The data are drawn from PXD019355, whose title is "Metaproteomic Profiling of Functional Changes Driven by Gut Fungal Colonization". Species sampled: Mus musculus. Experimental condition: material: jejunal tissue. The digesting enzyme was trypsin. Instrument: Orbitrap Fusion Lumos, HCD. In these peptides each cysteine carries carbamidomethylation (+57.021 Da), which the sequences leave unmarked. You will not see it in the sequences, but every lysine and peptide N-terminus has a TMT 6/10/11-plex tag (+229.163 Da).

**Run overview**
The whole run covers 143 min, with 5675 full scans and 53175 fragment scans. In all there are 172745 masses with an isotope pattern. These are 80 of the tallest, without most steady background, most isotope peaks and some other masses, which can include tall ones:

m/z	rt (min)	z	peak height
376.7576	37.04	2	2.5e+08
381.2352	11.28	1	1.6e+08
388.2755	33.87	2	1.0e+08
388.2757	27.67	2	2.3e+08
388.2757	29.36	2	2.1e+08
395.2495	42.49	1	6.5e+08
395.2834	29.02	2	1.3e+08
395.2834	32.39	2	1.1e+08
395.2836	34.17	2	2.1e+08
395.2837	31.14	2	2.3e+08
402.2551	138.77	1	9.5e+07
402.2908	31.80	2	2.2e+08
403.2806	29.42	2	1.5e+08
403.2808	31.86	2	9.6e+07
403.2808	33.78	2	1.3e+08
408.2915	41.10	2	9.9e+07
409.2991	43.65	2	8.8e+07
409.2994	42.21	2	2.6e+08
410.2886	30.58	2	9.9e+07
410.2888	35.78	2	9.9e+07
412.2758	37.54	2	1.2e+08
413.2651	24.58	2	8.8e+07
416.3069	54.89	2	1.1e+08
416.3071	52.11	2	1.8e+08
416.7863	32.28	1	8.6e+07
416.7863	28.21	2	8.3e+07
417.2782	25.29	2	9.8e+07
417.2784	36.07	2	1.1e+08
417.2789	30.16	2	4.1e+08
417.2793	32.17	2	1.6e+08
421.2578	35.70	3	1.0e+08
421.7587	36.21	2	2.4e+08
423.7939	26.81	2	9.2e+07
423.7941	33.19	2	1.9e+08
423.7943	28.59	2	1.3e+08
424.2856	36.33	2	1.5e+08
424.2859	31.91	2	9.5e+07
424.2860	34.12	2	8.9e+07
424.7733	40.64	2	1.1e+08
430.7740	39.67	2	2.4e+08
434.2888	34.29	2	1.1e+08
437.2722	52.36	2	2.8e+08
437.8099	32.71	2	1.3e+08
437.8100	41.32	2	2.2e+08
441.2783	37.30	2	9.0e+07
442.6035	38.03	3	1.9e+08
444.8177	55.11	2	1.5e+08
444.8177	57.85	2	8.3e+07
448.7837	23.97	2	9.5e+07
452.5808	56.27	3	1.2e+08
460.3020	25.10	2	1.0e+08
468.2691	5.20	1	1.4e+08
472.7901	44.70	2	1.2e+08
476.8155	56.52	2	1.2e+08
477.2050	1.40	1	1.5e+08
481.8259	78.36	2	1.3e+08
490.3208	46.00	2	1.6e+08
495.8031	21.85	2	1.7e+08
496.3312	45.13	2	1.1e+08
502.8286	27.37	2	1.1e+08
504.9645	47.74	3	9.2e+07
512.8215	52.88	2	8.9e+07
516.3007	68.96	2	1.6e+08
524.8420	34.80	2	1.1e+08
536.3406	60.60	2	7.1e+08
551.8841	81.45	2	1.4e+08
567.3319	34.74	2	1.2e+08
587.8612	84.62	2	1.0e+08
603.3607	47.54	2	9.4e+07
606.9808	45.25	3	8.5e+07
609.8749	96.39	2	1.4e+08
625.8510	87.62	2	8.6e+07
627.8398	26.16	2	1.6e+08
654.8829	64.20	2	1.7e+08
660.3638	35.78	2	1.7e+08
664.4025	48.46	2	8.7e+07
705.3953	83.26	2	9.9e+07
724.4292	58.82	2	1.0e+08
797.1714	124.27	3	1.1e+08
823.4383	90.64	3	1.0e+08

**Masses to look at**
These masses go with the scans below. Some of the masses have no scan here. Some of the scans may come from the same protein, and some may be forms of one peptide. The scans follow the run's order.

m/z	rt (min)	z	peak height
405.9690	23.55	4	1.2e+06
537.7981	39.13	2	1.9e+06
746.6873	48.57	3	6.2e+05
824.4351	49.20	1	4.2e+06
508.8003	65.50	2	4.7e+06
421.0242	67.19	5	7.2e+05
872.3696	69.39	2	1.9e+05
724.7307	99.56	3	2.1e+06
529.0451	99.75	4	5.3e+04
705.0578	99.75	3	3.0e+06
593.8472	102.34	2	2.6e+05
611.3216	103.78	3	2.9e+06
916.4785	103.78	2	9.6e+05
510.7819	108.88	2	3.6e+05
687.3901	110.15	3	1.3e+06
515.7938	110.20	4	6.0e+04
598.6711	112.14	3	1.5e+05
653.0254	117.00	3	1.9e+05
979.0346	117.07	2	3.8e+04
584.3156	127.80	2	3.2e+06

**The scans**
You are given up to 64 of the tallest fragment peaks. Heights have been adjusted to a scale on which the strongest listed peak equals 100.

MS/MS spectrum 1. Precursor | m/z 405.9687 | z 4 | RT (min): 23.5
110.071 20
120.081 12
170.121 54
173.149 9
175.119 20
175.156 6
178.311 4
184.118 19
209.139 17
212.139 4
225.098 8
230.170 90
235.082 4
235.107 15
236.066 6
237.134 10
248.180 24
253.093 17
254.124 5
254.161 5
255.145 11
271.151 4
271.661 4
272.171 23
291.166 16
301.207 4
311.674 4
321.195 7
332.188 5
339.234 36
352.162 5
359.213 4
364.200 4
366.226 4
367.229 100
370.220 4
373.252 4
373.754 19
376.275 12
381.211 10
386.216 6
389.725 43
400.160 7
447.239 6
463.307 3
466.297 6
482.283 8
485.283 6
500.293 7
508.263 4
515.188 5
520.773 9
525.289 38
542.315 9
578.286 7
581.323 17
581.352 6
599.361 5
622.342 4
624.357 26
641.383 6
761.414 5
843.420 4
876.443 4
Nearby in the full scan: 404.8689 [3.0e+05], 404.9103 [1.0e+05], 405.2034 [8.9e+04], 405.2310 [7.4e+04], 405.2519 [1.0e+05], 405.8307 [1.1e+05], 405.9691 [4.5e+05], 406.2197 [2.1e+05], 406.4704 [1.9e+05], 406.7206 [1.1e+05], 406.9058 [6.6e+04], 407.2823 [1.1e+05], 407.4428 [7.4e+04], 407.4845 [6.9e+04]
Peptide candidates:
* HVDFDHVNRPR | 99%
Source protein: Lactase/phlorizin hydrolase (Lct, F8VPT3)
Ions assigned: 367.229 is b1; 230.170 is cleaved tag; 389.725 is y6 2+; 525.289 is y4-NH3; 339.234 is a1; 624.357 is y5-NH3; 272.171 is y2; 175.119 is y1; 110.071 is imm H; 184.118 is b1 2+; 209.139 is internal HV-CO; 581.323 is b3; 253.093 is internal DH; 291.166 is b3 2+; 120.081 is imm F; 255.145 is y2-NH3; 237.134 is internal HV; 381.211 is y6-NH3 2+; 542.315 is y4; 520.773 is y8 2+; 225.098 is internal DH-CO; 321.195 is y5 2+; 578.286 is y9 2+; 400.160 is internal FDH; 641.383 is y5; 447.239 is y7 2+; 466.297 is b2; 254.161 is y2-H2O; 761.414 is y6-NH3; 352.162 is internal DHV; 515.188 is internal DFDH; 370.220 is internal VNR; 271.661 is y4 2+; 876.443 is y7-NH3; 843.420 is b5; 271.151 is internal NR

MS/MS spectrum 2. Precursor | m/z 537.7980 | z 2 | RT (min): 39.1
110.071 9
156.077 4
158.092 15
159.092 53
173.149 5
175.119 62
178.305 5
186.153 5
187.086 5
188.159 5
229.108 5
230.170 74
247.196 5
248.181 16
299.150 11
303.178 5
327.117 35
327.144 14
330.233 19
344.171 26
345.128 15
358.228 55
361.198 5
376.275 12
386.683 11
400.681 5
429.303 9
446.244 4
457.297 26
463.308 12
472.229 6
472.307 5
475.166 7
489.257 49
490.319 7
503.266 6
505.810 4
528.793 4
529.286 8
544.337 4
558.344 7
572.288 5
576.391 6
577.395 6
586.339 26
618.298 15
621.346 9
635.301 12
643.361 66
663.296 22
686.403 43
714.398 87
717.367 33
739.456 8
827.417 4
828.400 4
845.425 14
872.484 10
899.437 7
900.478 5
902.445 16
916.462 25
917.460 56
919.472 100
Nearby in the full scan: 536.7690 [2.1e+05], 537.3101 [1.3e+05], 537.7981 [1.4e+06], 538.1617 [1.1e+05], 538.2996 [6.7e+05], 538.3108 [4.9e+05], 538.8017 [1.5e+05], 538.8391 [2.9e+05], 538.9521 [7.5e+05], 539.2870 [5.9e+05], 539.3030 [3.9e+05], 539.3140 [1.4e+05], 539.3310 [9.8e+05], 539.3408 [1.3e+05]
Peptide candidates:
* QVEGAWR | 99%
Source protein: Lactase/phlorizin hydrolase (Lct, F8VPT3)
Ions assigned: 714.398 is b5; 230.170 is cleaved tag; 643.361 is b4; 175.119 is y1; 358.228 is b1; 159.092 is imm W; 489.257 is y4; 686.403 is a5; 717.367 is y6; 457.297 is b2; 344.171 is y2-NH3; 586.339 is b3; 330.233 is a1; 618.298 is y5; 158.092 is y1-NH3; 872.484 is a6; 429.303 is a2; 529.286 is precursor-NH3 2+; 558.344 is a3; 472.229 is y4-NH3; 361.198 is y2; 900.478 is b6; 528.793 is precursor-H2O 2+

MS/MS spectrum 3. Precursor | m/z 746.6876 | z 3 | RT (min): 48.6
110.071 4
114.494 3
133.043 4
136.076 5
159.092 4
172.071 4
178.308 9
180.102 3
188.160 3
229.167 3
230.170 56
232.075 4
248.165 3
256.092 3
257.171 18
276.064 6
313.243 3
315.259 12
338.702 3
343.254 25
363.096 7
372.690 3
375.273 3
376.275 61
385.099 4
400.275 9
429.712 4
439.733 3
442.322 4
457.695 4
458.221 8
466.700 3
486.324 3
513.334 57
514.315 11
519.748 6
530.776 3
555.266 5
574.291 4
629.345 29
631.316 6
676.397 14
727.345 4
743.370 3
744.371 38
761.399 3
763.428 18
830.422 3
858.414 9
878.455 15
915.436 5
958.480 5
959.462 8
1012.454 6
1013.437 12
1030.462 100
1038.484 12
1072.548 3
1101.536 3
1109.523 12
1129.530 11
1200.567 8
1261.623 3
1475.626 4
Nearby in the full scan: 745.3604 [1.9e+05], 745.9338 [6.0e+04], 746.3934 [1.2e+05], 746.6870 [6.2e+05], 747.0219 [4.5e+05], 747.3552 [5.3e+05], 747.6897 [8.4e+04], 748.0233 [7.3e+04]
Peptide candidates:
* IGNDDNGDVACDSYHK | 99%
Source protein: Lactase/phlorizin hydrolase (Lct, F8VPT3)
Ions assigned: 1030.462 is b8; 376.275 is y1; 513.334 is y2; 230.170 is cleaved tag; 744.371 is b5; 629.345 is b4; 343.254 is b1; 763.428 is y4; 257.171 is y2 2+; 878.455 is y5; 676.397 is y3; 1038.484 is y6; 1109.523 is y7; 1013.437 is b8-NH3; 315.259 is a1; 514.315 is b3; 1129.530 is b9; 400.275 is b2; 858.414 is b6; 1200.567 is b10; 363.096 is internal CDS; 276.064 is internal CD; 1012.454 is b8-H2O; 519.748 is y6 2+; 915.436 is b7; 136.076 is imm Y; 555.266 is y7 2+; 1475.626 is b12; 110.071 is imm H; 172.071 is internal GN; 232.075 is internal AC; 133.043 is imm C(cam); 727.345 is b5-NH3; 830.422 is a6; 338.702 is y3 2+; 439.733 is y5 2+; 1101.536 is a9; 486.324 is a3

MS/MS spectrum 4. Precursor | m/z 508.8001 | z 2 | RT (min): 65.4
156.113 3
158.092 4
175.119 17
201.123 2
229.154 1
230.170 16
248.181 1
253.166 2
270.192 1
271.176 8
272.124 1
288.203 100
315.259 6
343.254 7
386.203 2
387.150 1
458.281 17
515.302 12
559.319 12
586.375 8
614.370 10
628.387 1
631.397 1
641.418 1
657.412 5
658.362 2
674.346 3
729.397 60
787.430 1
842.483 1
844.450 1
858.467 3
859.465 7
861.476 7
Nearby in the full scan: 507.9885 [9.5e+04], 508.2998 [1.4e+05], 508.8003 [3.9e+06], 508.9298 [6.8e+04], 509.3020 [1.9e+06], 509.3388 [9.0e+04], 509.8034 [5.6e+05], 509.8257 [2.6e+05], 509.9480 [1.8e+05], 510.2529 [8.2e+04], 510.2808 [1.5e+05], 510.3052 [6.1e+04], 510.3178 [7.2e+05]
Peptide candidates:
* LDGVDLR | 95%
Source protein: Lactase/phlorizin hydrolase (Lct, F8VPT3)
Ions assigned: 288.203 is y2; 729.397 is b5; 175.119 is y1; 458.281 is b2; 230.170 is cleaved tag; 559.319 is y5; 515.302 is b3; 614.370 is b4; 271.176 is y2-NH3; 586.375 is a4; 343.254 is b1; 315.259 is a1; 158.092 is y1-NH3; 674.346 is y6; 386.203 is y3-NH3; 272.124 is internal DGV; 387.150 is internal DGVD; 270.192 is y2-H2O; 842.483 is b6

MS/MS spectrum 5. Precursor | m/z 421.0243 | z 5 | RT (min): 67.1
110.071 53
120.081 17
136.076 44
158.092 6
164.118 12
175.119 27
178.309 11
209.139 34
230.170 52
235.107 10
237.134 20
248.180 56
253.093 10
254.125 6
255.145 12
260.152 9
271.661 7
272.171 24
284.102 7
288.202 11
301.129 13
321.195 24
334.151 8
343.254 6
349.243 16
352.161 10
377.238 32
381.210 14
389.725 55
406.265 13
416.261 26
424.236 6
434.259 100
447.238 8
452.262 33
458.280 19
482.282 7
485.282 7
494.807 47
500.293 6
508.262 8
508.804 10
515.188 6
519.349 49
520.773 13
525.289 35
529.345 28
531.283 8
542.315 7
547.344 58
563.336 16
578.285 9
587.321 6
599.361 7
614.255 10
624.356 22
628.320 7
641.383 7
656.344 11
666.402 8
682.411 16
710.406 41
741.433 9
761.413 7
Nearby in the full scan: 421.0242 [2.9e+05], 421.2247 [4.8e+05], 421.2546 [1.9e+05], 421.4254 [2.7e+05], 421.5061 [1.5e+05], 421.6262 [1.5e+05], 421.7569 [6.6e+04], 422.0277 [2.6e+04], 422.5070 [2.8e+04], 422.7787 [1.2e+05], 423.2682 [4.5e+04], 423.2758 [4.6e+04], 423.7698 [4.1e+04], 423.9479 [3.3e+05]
Against scan 1, this peptide measures about 480.24 Da heavier. The peaks in common include scan 1's y4, y4 2+, y5, y5 2+, y6 2+, y7 2+, y8 2+ and y9 2+. Moved by the same mass, divided by the ion's charge: scan 1's b1 2+ to 424.236 (b5 2+ here), b3 2+ to 531.283 (b7 2+ here).
Peptide candidates:
* FGLYHVDFDHVNRPR | 99%
Source protein: Lactase/phlorizin hydrolase (Lct, F8VPT3)
Ions assigned: 434.259 is b2; 547.344 is b3; 389.725 is y6 2+; 110.071 is imm H; 230.170 is cleaved tag; 519.349 is a3; 136.076 is imm Y; 710.406 is b4; 525.289 is y4-NH3; 209.139 is internal HV-CO; 377.238 is b1; 175.119 is y1; 272.171 is y2; 321.195 is y5 2+; 624.356 is y5-NH3; 237.134 is internal HV; 120.081 is imm F; 682.411 is a4; 349.243 is a1; 381.210 is y6-NH3 2+; 520.773 is y8 2+; 406.265 is a2; 301.129 is internal YH; 255.145 is y2-NH3; 253.093 is internal DH; 352.161 is internal HVD; 578.285 is y9 2+; 260.152 is y6 3+; 447.238 is y7 2+; 531.283 is b7 2+; 542.315 is y4; 641.383 is y5; 271.661 is y4 2+; 761.413 is y6-NH3; 515.188 is internal DFDH; 158.092 is y1-NH3; 424.236 is b5 2+

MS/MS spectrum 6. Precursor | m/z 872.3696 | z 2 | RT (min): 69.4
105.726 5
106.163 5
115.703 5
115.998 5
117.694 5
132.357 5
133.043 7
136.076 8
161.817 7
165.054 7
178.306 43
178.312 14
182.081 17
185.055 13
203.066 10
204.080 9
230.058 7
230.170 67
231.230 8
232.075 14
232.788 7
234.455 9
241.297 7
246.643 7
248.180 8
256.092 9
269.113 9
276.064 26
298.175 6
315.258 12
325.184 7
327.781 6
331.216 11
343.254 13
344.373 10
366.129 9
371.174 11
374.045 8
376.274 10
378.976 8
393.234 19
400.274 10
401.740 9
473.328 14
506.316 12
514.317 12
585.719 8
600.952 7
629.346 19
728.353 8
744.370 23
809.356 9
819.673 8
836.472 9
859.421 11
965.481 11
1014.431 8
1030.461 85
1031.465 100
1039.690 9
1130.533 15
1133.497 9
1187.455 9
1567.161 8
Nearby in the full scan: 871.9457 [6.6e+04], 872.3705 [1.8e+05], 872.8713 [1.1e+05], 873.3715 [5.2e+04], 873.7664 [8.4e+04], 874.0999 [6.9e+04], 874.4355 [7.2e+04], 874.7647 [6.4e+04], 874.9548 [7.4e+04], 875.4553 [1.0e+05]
Compared with scan 3, this peptide measures about 494.32 Da lighter. Shared peaks include scan 3's b1, b2, b3, b4, b5 and b8. Shifted by that mass: scan 3's y3 to 182.081 (y1 here), y4 to 269.113 (y2 here).
Peptide candidates:
* IGNDDNGDVACDSY | 99%
Source protein: Lactase/phlorizin hydrolase (Lct, F8VPT3)
Ions assigned: 1031.465 is b8 13C; 1030.461 is b8; 230.170 is cleaved tag; 744.370 is b5; 629.346 is b4; 182.081 is y1; 343.254 is b1; 315.258 is a1; 514.317 is b3; 400.274 is b2; 366.129 is y3-H2O; 269.113 is y2; 136.076 is imm Y; 133.043 is imm C(cam)

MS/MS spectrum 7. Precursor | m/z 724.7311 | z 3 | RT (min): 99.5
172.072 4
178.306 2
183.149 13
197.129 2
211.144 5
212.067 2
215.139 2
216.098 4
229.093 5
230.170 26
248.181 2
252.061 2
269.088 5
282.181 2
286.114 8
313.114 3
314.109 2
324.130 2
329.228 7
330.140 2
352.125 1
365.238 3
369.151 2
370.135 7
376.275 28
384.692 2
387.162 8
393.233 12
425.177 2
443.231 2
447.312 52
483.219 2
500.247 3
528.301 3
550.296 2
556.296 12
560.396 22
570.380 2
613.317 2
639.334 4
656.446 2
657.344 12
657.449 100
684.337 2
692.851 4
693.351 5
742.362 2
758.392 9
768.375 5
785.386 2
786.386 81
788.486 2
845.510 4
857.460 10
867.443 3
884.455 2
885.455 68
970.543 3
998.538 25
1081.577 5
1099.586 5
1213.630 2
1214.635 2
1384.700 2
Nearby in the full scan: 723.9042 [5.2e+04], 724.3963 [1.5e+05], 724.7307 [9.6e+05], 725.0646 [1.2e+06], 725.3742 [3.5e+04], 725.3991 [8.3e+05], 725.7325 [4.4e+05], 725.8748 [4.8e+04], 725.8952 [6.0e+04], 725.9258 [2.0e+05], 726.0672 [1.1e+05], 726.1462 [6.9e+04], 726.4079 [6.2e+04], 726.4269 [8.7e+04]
Peptide candidates:
* YYTEVITNNGMPLAK | 99%
Source protein: Lactase/phlorizin hydrolase (Lct, F8VPT3)
Ions assigned: 657.449 is y4; 786.386 is b4; 885.455 is b5; 447.312 is y2; 376.275 is y1; 230.170 is cleaved tag; 998.538 is b6; 560.396 is y3; 183.149 is internal PL-CO; 393.233 is b1; 556.296 is b2; 657.344 is b3; 857.460 is a5; 758.392 is a4; 387.162 is internal TNNG; 286.114 is internal NNG; 329.228 is y4 2+; 211.144 is internal PL; 1099.586 is b7; 229.093 is internal NN; 768.375 is b4-H2O; 1081.577 is b7-H2O; 216.098 is internal TN; 172.072 is internal NG; 639.334 is b3-H2O; 845.510 is y6; 365.238 is a1; 867.443 is b5-H2O; 970.543 is a6; 528.301 is a2; 788.486 is y5; 282.181 is internal PLA; 1384.700 is b10; 330.140 is internal TNN; 215.139 is internal IT; 1214.635 is b8 13C; 197.129 is internal IT-H2O; 1213.630 is b8

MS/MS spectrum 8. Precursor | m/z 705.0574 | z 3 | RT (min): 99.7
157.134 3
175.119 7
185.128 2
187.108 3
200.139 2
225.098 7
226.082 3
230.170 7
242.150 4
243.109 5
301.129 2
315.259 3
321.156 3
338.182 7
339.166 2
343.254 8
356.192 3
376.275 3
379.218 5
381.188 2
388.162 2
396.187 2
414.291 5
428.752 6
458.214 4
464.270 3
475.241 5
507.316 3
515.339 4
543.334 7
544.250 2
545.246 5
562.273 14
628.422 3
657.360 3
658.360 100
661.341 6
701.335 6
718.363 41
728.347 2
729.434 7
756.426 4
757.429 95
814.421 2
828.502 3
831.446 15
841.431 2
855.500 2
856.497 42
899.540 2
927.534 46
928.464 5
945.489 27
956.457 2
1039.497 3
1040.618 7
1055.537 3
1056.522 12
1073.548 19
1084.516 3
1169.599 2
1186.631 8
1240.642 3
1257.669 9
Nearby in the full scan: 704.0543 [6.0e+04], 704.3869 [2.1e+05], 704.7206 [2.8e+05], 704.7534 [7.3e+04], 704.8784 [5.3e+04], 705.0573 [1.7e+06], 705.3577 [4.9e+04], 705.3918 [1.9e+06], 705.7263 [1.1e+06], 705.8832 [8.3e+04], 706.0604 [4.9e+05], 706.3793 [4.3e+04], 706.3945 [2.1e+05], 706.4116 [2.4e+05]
Peptide candidates:
* IAEDVVALQNLGVSHYR | 99%
Source protein: Lactase/phlorizin hydrolase (Lct, F8VPT3)
Ions assigned: 658.360 is b4; 757.429 is b5; 927.534 is b7; 856.497 is b6; 718.363 is y6; 945.489 is y8; 1073.548 is y9; 831.446 is y7; 562.273 is y4; 1056.522 is y9-NH3; 1257.669 is y11; 1186.631 is y10; 343.254 is b1; 230.170 is cleaved tag; 225.098 is internal SH; 729.434 is a5; 175.119 is y1; 1040.618 is b8; 543.334 is b3; 338.182 is y2; 661.341 is y5; 701.335 is y6-NH3; 414.291 is b2; 928.464 is y8-NH3; 475.241 is y3; 243.109 is internal QN; 545.246 is y4-NH3; 458.214 is y3-NH3; 242.150 is internal LQ; 515.339 is a3; 315.259 is a1; 828.502 is a6; 157.134 is internal AL-CO; 1240.642 is y11-NH3; 321.156 is y2-NH3; 187.108 is internal VS; 1055.537 is y9-H2O; 356.192 is internal LQN; 841.431 is y15-H2O 2+; 381.188 is internal GVSH; 301.129 is internal HY; 388.162 is internal SHY; 185.128 is internal AL; 1169.599 is y10-NH3; 899.540 is a7; 814.421 is y7-NH3

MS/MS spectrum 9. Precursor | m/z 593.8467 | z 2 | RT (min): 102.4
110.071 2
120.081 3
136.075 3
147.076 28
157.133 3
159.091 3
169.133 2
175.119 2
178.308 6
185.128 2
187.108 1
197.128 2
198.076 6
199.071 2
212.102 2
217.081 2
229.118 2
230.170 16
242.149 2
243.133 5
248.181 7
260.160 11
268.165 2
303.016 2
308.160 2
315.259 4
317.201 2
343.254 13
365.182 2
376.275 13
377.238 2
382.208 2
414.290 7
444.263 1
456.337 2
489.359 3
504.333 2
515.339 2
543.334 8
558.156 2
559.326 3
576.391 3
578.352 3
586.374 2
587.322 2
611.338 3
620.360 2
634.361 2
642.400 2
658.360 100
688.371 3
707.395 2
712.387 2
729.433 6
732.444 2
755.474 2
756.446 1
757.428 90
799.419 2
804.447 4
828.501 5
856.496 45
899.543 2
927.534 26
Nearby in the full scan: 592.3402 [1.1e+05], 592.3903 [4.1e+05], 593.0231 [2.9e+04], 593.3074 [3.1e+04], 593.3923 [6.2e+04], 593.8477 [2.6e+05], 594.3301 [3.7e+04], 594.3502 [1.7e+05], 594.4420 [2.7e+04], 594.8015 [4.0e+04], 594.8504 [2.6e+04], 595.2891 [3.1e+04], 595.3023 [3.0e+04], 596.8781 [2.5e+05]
Against scan 8, this peptide measures about 926.47 Da lighter. Recurring here: that scan's b1, b2, b3, b4, b5, b6 and b7. Moved by the same mass: scan 8's y9 to 147.076 (y1 here), y10 to 260.160 (y2 here).
Peptide candidates:
* IAEDVVALQ | 99%
Source protein: Lactase/phlorizin hydrolase (Lct, F8VPT3)
Ions assigned: 658.360 is b4; 757.428 is b5; 856.496 is b6; 147.076 is y1; 927.534 is b7; 230.170 is cleaved tag; 343.254 is b1; 260.160 is y2; 543.334 is b3; 414.290 is b2; 729.433 is a5; 828.501 is a6; 243.133 is y2-NH3; 315.259 is a1; 157.133 is internal AL-CO; 242.149 is y2-H2O; 185.128 is internal AL; 515.339 is a3; 899.543 is a7

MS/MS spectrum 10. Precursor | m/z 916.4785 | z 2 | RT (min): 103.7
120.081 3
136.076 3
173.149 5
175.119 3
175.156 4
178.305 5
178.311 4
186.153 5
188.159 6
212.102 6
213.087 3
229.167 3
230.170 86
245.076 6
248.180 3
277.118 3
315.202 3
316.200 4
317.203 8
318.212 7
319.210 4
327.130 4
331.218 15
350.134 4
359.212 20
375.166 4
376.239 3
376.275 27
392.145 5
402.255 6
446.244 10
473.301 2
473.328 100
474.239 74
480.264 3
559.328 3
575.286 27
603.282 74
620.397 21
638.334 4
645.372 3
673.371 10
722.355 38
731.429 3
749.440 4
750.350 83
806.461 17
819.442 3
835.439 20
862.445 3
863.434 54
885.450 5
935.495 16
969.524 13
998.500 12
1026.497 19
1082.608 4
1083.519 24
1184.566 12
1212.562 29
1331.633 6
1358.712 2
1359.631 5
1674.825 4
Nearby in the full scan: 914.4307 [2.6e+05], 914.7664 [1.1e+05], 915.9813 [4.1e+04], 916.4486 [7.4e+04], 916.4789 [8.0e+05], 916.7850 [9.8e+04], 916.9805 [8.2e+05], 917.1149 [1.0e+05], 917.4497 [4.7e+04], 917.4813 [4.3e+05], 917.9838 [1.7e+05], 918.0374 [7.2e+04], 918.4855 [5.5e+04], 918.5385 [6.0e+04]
Peptide candidates:
* EDEFLYGEFPK | 99%
Source protein: Lactase/phlorizin hydrolase (Lct, F8VPT3)
Ions assigned: 473.328 is y2; 230.170 is cleaved tag; 750.350 is b4; 603.282 is b3; 474.239 is b2; 863.434 is b5; 722.355 is a4; 1212.562 is b8; 376.275 is y1; 575.286 is a3; 1083.519 is b7; 620.397 is y3; 835.439 is a5; 359.212 is b1; 1026.497 is b6; 806.461 is y5; 331.218 is a1; 969.524 is y6; 998.500 is a6; 1184.566 is a8; 446.244 is a2; 245.076 is internal DE; 1331.633 is a9; 1359.631 is b9; 392.145 is internal DEF; 749.440 is y4; 1082.608 is y7; 350.134 is internal YGE; 136.076 is imm Y; 120.081 is imm F; 277.118 is internal EF; 731.429 is y4-H2O; 1358.712 is y9
Likely also present: TDLNPDNLQGGDDLDPNYVLSSR [z=3] - 175.119 is y1; 559.328 is b3; 673.371 is b4; 885.450 is b6; 935.495 is y8

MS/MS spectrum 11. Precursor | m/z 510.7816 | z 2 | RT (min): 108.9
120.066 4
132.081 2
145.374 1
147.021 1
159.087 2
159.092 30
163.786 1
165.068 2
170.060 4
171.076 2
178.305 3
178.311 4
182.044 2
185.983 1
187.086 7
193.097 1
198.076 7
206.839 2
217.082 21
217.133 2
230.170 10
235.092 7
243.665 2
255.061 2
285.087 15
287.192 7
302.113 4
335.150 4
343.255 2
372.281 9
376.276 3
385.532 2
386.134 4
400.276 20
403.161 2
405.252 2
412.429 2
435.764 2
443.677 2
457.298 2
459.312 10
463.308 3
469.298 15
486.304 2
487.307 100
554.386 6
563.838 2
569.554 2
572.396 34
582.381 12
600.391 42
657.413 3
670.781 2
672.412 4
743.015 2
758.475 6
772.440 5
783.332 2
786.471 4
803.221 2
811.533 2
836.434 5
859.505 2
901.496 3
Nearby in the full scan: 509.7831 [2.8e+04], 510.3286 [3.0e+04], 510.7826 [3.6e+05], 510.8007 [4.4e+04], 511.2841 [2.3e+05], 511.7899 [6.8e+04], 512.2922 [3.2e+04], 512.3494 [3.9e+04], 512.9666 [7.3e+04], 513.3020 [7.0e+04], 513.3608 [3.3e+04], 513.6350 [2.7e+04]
Peptide candidates:
* GLSIWDT | 98%
Source protein: Lactase/phlorizin hydrolase (Lct, F8VPT3)
Ions assigned: 487.307 is b3; 600.391 is b4; 572.396 is a4; 159.092 is imm W; 217.082 is y2-H2O; 400.276 is b2; 469.298 is b3-H2O; 582.381 is b4-H2O; 459.312 is a3; 230.170 is cleaved tag; 372.281 is a2; 287.192 is b1; 235.092 is y2; 758.475 is a5; 302.113 is internal WD; 120.066 is y1; 786.471 is b5; 901.496 is b6; 403.161 is y3-H2O

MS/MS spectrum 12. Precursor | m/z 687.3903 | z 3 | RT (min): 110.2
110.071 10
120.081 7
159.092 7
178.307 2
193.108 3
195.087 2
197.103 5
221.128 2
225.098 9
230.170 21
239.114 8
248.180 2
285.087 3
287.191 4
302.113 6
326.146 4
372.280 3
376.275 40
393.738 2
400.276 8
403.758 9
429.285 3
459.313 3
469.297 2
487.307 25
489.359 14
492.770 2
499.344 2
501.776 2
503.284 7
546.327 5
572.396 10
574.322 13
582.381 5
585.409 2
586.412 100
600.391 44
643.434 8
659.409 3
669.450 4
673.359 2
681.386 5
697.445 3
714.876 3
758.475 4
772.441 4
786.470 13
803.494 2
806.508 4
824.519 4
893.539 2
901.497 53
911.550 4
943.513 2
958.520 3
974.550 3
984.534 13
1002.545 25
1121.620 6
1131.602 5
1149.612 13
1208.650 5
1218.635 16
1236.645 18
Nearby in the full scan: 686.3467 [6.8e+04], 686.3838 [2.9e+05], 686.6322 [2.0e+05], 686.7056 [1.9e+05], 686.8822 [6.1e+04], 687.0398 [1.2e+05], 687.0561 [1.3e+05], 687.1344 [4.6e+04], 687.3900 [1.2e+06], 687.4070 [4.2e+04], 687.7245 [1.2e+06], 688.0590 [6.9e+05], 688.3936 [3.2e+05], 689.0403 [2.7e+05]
Against scan 11, this peptide measures about 1039.60 Da heavier. Recurring here: scan 11's b1, b2, b3, b4, b5 and b6.
Peptide candidates:
* GLSIWDTFSHTPLK | 99%
Source protein: Lactase/phlorizin hydrolase (Lct, F8VPT3)
Ions assigned: 586.412 is y3; 901.497 is b6; 600.391 is b4; 376.275 is y1; 1002.545 is b7; 487.307 is b3; 230.170 is cleaved tag; 1236.645 is b9; 1218.635 is b9-H2O; 489.359 is y2; 1149.612 is b8; 786.470 is b5; 984.534 is b7-H2O; 572.396 is a4; 110.071 is imm H; 225.098 is internal SH; 403.758 is y5-H2O 2+; 239.114 is internal HT; 400.276 is b2; 159.092 is imm W; 120.081 is imm F; 302.113 is internal WD; 1121.620 is a8; 1208.650 is a9; 197.103 is internal SH-CO; 681.386 is precursor-H2O 3+; 1131.602 is b8-H2O; 582.381 is b4-H2O; 806.508 is y5-H2O; 287.191 is b1; 824.519 is y5; 669.450 is y4-H2O; 911.550 is y6; 326.146 is internal SHT; 758.475 is a5; 372.280 is a2; 974.550 is a7; 459.313 is a3; 893.539 is y6-H2O; 469.297 is b3-H2O

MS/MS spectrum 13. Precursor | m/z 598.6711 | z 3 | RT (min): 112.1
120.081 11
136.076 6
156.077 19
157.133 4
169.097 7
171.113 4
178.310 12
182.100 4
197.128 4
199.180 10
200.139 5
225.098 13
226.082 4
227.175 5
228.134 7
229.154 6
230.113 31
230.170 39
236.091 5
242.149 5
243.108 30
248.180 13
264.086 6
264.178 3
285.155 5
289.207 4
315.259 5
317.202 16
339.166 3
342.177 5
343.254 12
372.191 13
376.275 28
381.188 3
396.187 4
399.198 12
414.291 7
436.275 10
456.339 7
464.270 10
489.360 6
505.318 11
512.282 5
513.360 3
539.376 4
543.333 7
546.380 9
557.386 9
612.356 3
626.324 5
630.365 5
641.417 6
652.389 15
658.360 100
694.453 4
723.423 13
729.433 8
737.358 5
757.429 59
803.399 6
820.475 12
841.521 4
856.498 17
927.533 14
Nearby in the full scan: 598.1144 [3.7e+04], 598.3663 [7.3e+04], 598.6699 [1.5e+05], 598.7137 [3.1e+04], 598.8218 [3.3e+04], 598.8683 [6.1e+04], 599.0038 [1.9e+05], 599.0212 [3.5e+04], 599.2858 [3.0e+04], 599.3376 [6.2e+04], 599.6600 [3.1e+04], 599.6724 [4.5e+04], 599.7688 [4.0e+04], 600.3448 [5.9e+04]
Relative to scan 8, this peptide measures about 319.16 Da lighter. The peaks in common include that scan's b1, b2, b3, b4, b5, b6 and b7. Shifted by that mass: that scan's y3 to 156.077 (y1 here), y4 to 243.108 (y2 here), y5 to 342.177 (y3 here), y6 to 399.198 (y4 here), y7 to 512.282 (y5 here).
Peptide candidates:
* IAEDVVALQNLGVSH | 99%
Source protein: Lactase/phlorizin hydrolase (Lct, F8VPT3)
Ions assigned: 658.360 is b4; 757.429 is b5; 230.170 is cleaved tag; 243.108 is y2; 156.077 is y1; 856.498 is b6; 927.533 is b7; 225.098 is y2-H2O; 343.254 is b1; 399.198 is y4; 729.433 is a5; 543.333 is b3; 228.134 is internal NL; 414.291 is b2; 737.358 is y7-NH3; 630.365 is a4; 242.149 is internal LQ; 342.177 is y3; 285.155 is internal NLG; 512.282 is y5; 200.139 is internal NL-CO; 315.259 is a1; 626.324 is y6; 171.113 is internal VA; 381.188 is y4-H2O

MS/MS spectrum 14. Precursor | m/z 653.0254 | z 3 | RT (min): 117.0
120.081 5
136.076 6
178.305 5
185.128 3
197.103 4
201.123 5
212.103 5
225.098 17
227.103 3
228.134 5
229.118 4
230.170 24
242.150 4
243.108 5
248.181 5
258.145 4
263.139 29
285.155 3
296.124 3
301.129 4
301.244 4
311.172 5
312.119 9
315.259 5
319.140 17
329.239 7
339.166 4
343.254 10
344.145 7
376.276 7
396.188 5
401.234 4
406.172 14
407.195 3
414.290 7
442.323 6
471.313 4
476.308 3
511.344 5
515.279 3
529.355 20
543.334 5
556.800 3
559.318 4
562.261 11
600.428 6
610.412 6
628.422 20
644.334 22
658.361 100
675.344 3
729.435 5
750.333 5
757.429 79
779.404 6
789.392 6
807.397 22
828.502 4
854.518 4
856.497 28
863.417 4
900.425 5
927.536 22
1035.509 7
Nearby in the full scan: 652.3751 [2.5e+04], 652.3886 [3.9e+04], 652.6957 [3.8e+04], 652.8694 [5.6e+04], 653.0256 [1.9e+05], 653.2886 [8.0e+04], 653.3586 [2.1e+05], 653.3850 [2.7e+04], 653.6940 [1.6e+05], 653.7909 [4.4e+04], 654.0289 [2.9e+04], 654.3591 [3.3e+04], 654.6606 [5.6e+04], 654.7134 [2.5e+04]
Relative to scan 8, this peptide measures about 156.10 Da lighter. Recurring here: scan 8's b1, b2, b3, b4, b5, b6 and b7. Moved by the same mass: scan 8's y3 to 319.140 (y2 here), y4 to 406.172 (y3 here), y6 to 562.261 (y5 here), y7 to 675.344 (y6 here), y8 to 789.392 (y7 here).
Peptide candidates:
* IAEDVVALQNLGVSHY | 99%
Source protein: Lactase/phlorizin hydrolase (Lct, F8VPT3)
Ions assigned: 658.361 is b4; 757.429 is b5; 856.497 is b6; 230.170 is cleaved tag; 927.536 is b7; 319.140 is y2; 225.098 is internal SH; 406.172 is y3; 562.261 is y5; 343.254 is b1; 414.290 is b2; 344.145 is internal EDV; 789.392 is y7; 136.076 is imm Y; 243.108 is internal QN; 228.134 is internal NL; 900.425 is y8-NH3; 315.259 is a1; 729.435 is a5; 543.334 is b3; 197.103 is internal SH-CO; 828.502 is a6; 301.129 is y2-H2O; 242.150 is internal LQ; 675.344 is y6; 285.155 is internal NLG; 185.128 is internal AL

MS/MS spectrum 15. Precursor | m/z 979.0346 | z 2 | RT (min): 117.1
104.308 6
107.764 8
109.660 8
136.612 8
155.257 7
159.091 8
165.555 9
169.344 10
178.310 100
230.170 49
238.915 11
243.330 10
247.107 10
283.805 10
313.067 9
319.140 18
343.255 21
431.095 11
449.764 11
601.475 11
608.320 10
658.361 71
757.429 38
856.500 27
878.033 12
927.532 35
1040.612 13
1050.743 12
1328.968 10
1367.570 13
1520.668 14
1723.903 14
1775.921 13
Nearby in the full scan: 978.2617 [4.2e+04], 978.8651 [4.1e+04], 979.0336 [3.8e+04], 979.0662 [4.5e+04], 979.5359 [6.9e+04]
Same neutral mass as scan 14, in a different charge state and at about the same time. Recurring here: scan 14's b1, b4, b5, b6, b7 and y2.
Peptide candidates:
* IAEDVVALQNLGVSHY | 90%
Source protein: Lactase/phlorizin hydrolase (Lct, F8VPT3)
Ions assigned: 658.361 is b4; 230.170 is cleaved tag; 757.429 is b5; 927.532 is b7; 856.500 is b6; 343.255 is b1; 319.140 is y2; 1040.612 is b8

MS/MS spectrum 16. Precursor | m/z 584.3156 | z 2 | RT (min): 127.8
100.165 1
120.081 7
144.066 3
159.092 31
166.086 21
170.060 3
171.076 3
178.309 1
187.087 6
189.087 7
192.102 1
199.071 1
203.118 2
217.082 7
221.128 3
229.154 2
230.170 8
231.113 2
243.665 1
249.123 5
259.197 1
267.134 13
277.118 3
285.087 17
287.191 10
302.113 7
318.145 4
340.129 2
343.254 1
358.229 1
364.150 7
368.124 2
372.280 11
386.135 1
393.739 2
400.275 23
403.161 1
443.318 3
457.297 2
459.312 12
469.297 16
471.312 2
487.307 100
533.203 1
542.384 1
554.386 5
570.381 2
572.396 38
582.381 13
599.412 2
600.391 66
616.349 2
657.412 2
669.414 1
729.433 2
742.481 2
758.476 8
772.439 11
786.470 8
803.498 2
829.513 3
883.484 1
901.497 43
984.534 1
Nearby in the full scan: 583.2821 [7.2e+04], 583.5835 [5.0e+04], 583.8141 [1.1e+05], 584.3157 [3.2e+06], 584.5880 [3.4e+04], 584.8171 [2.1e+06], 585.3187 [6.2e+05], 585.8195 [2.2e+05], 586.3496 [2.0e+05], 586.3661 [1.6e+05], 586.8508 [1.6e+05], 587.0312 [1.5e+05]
Relative to scan 11, this peptide measures about 147.07 Da heavier. The peaks in common include scan 11's b1, b2, b3, b4, b5 and b6. Moved by the same mass: scan 11's y1 to 267.134 (y2 here).
Peptide candidates:
* GLSIWDTF | 99%
Source protein: Lactase/phlorizin hydrolase (Lct, F8VPT3)
Ions assigned: 487.307 is b3; 600.391 is b4; 901.497 is b6; 572.396 is a4; 159.092 is imm W; 400.275 is b2; 166.086 is y1; 469.297 is b3-H2O; 582.381 is b4-H2O; 267.134 is y2; 459.312 is a3; 372.280 is a2; 287.191 is b1; 786.470 is b5; 758.476 is a5; 230.170 is cleaved tag; 302.113 is internal WD; 189.087 is internal DT-CO; 364.150 is y3-H2O; 120.081 is imm F; 217.082 is internal DT; 249.123 is y2-H2O; 984.534 is b7-H2O; 259.197 is a1; 403.161 is internal WDT; 883.484 is b6-H2O; 199.071 is internal DT-H2O

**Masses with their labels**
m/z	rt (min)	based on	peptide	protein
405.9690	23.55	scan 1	HVDFDHVNRPR	Lct
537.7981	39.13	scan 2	QVEGAWR	Lct
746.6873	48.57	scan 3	IGNDDNGDVACDSYHK	Lct
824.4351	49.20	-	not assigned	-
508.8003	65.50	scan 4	LDGVDLR	Lct
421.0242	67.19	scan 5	FGLYHVDFDHVNRPR	Lct
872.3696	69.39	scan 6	IGNDDNGDVACDSY	Lct
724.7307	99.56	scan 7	YYTEVITNNGMPLAK	Lct
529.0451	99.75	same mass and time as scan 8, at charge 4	IAEDVVALQNLGVSHYR	Lct
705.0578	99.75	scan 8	IAEDVVALQNLGVSHYR	Lct
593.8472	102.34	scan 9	IAEDVVALQ	Lct
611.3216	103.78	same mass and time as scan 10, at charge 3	EDEFLYGEFPK	Lct
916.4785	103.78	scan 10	EDEFLYGEFPK	Lct
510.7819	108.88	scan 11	GLSIWDT	Lct
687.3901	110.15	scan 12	GLSIWDTFSHTPLK	Lct
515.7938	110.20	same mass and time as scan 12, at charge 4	GLSIWDTFSHTPLK	Lct
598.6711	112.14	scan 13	IAEDVVALQNLGVSH	Lct
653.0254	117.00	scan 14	IAEDVVALQNLGVSHY	Lct
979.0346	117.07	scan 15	IAEDVVALQNLGVSHY	Lct
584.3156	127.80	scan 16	GLSIWDTF	Lct

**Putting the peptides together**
- Scans 1, 2, 3, 4, 5, 6, 7, 8, 9, 10, 11, 12, 13, 14, 15 and 16: 15 peptides of Lactase/phlorizin hydrolase (Lct, F8VPT3). These scans cover residues 1309-1315, 1336-1350, 1358-1383, 1395-1401 and 1406-1452 of its 1931 residues.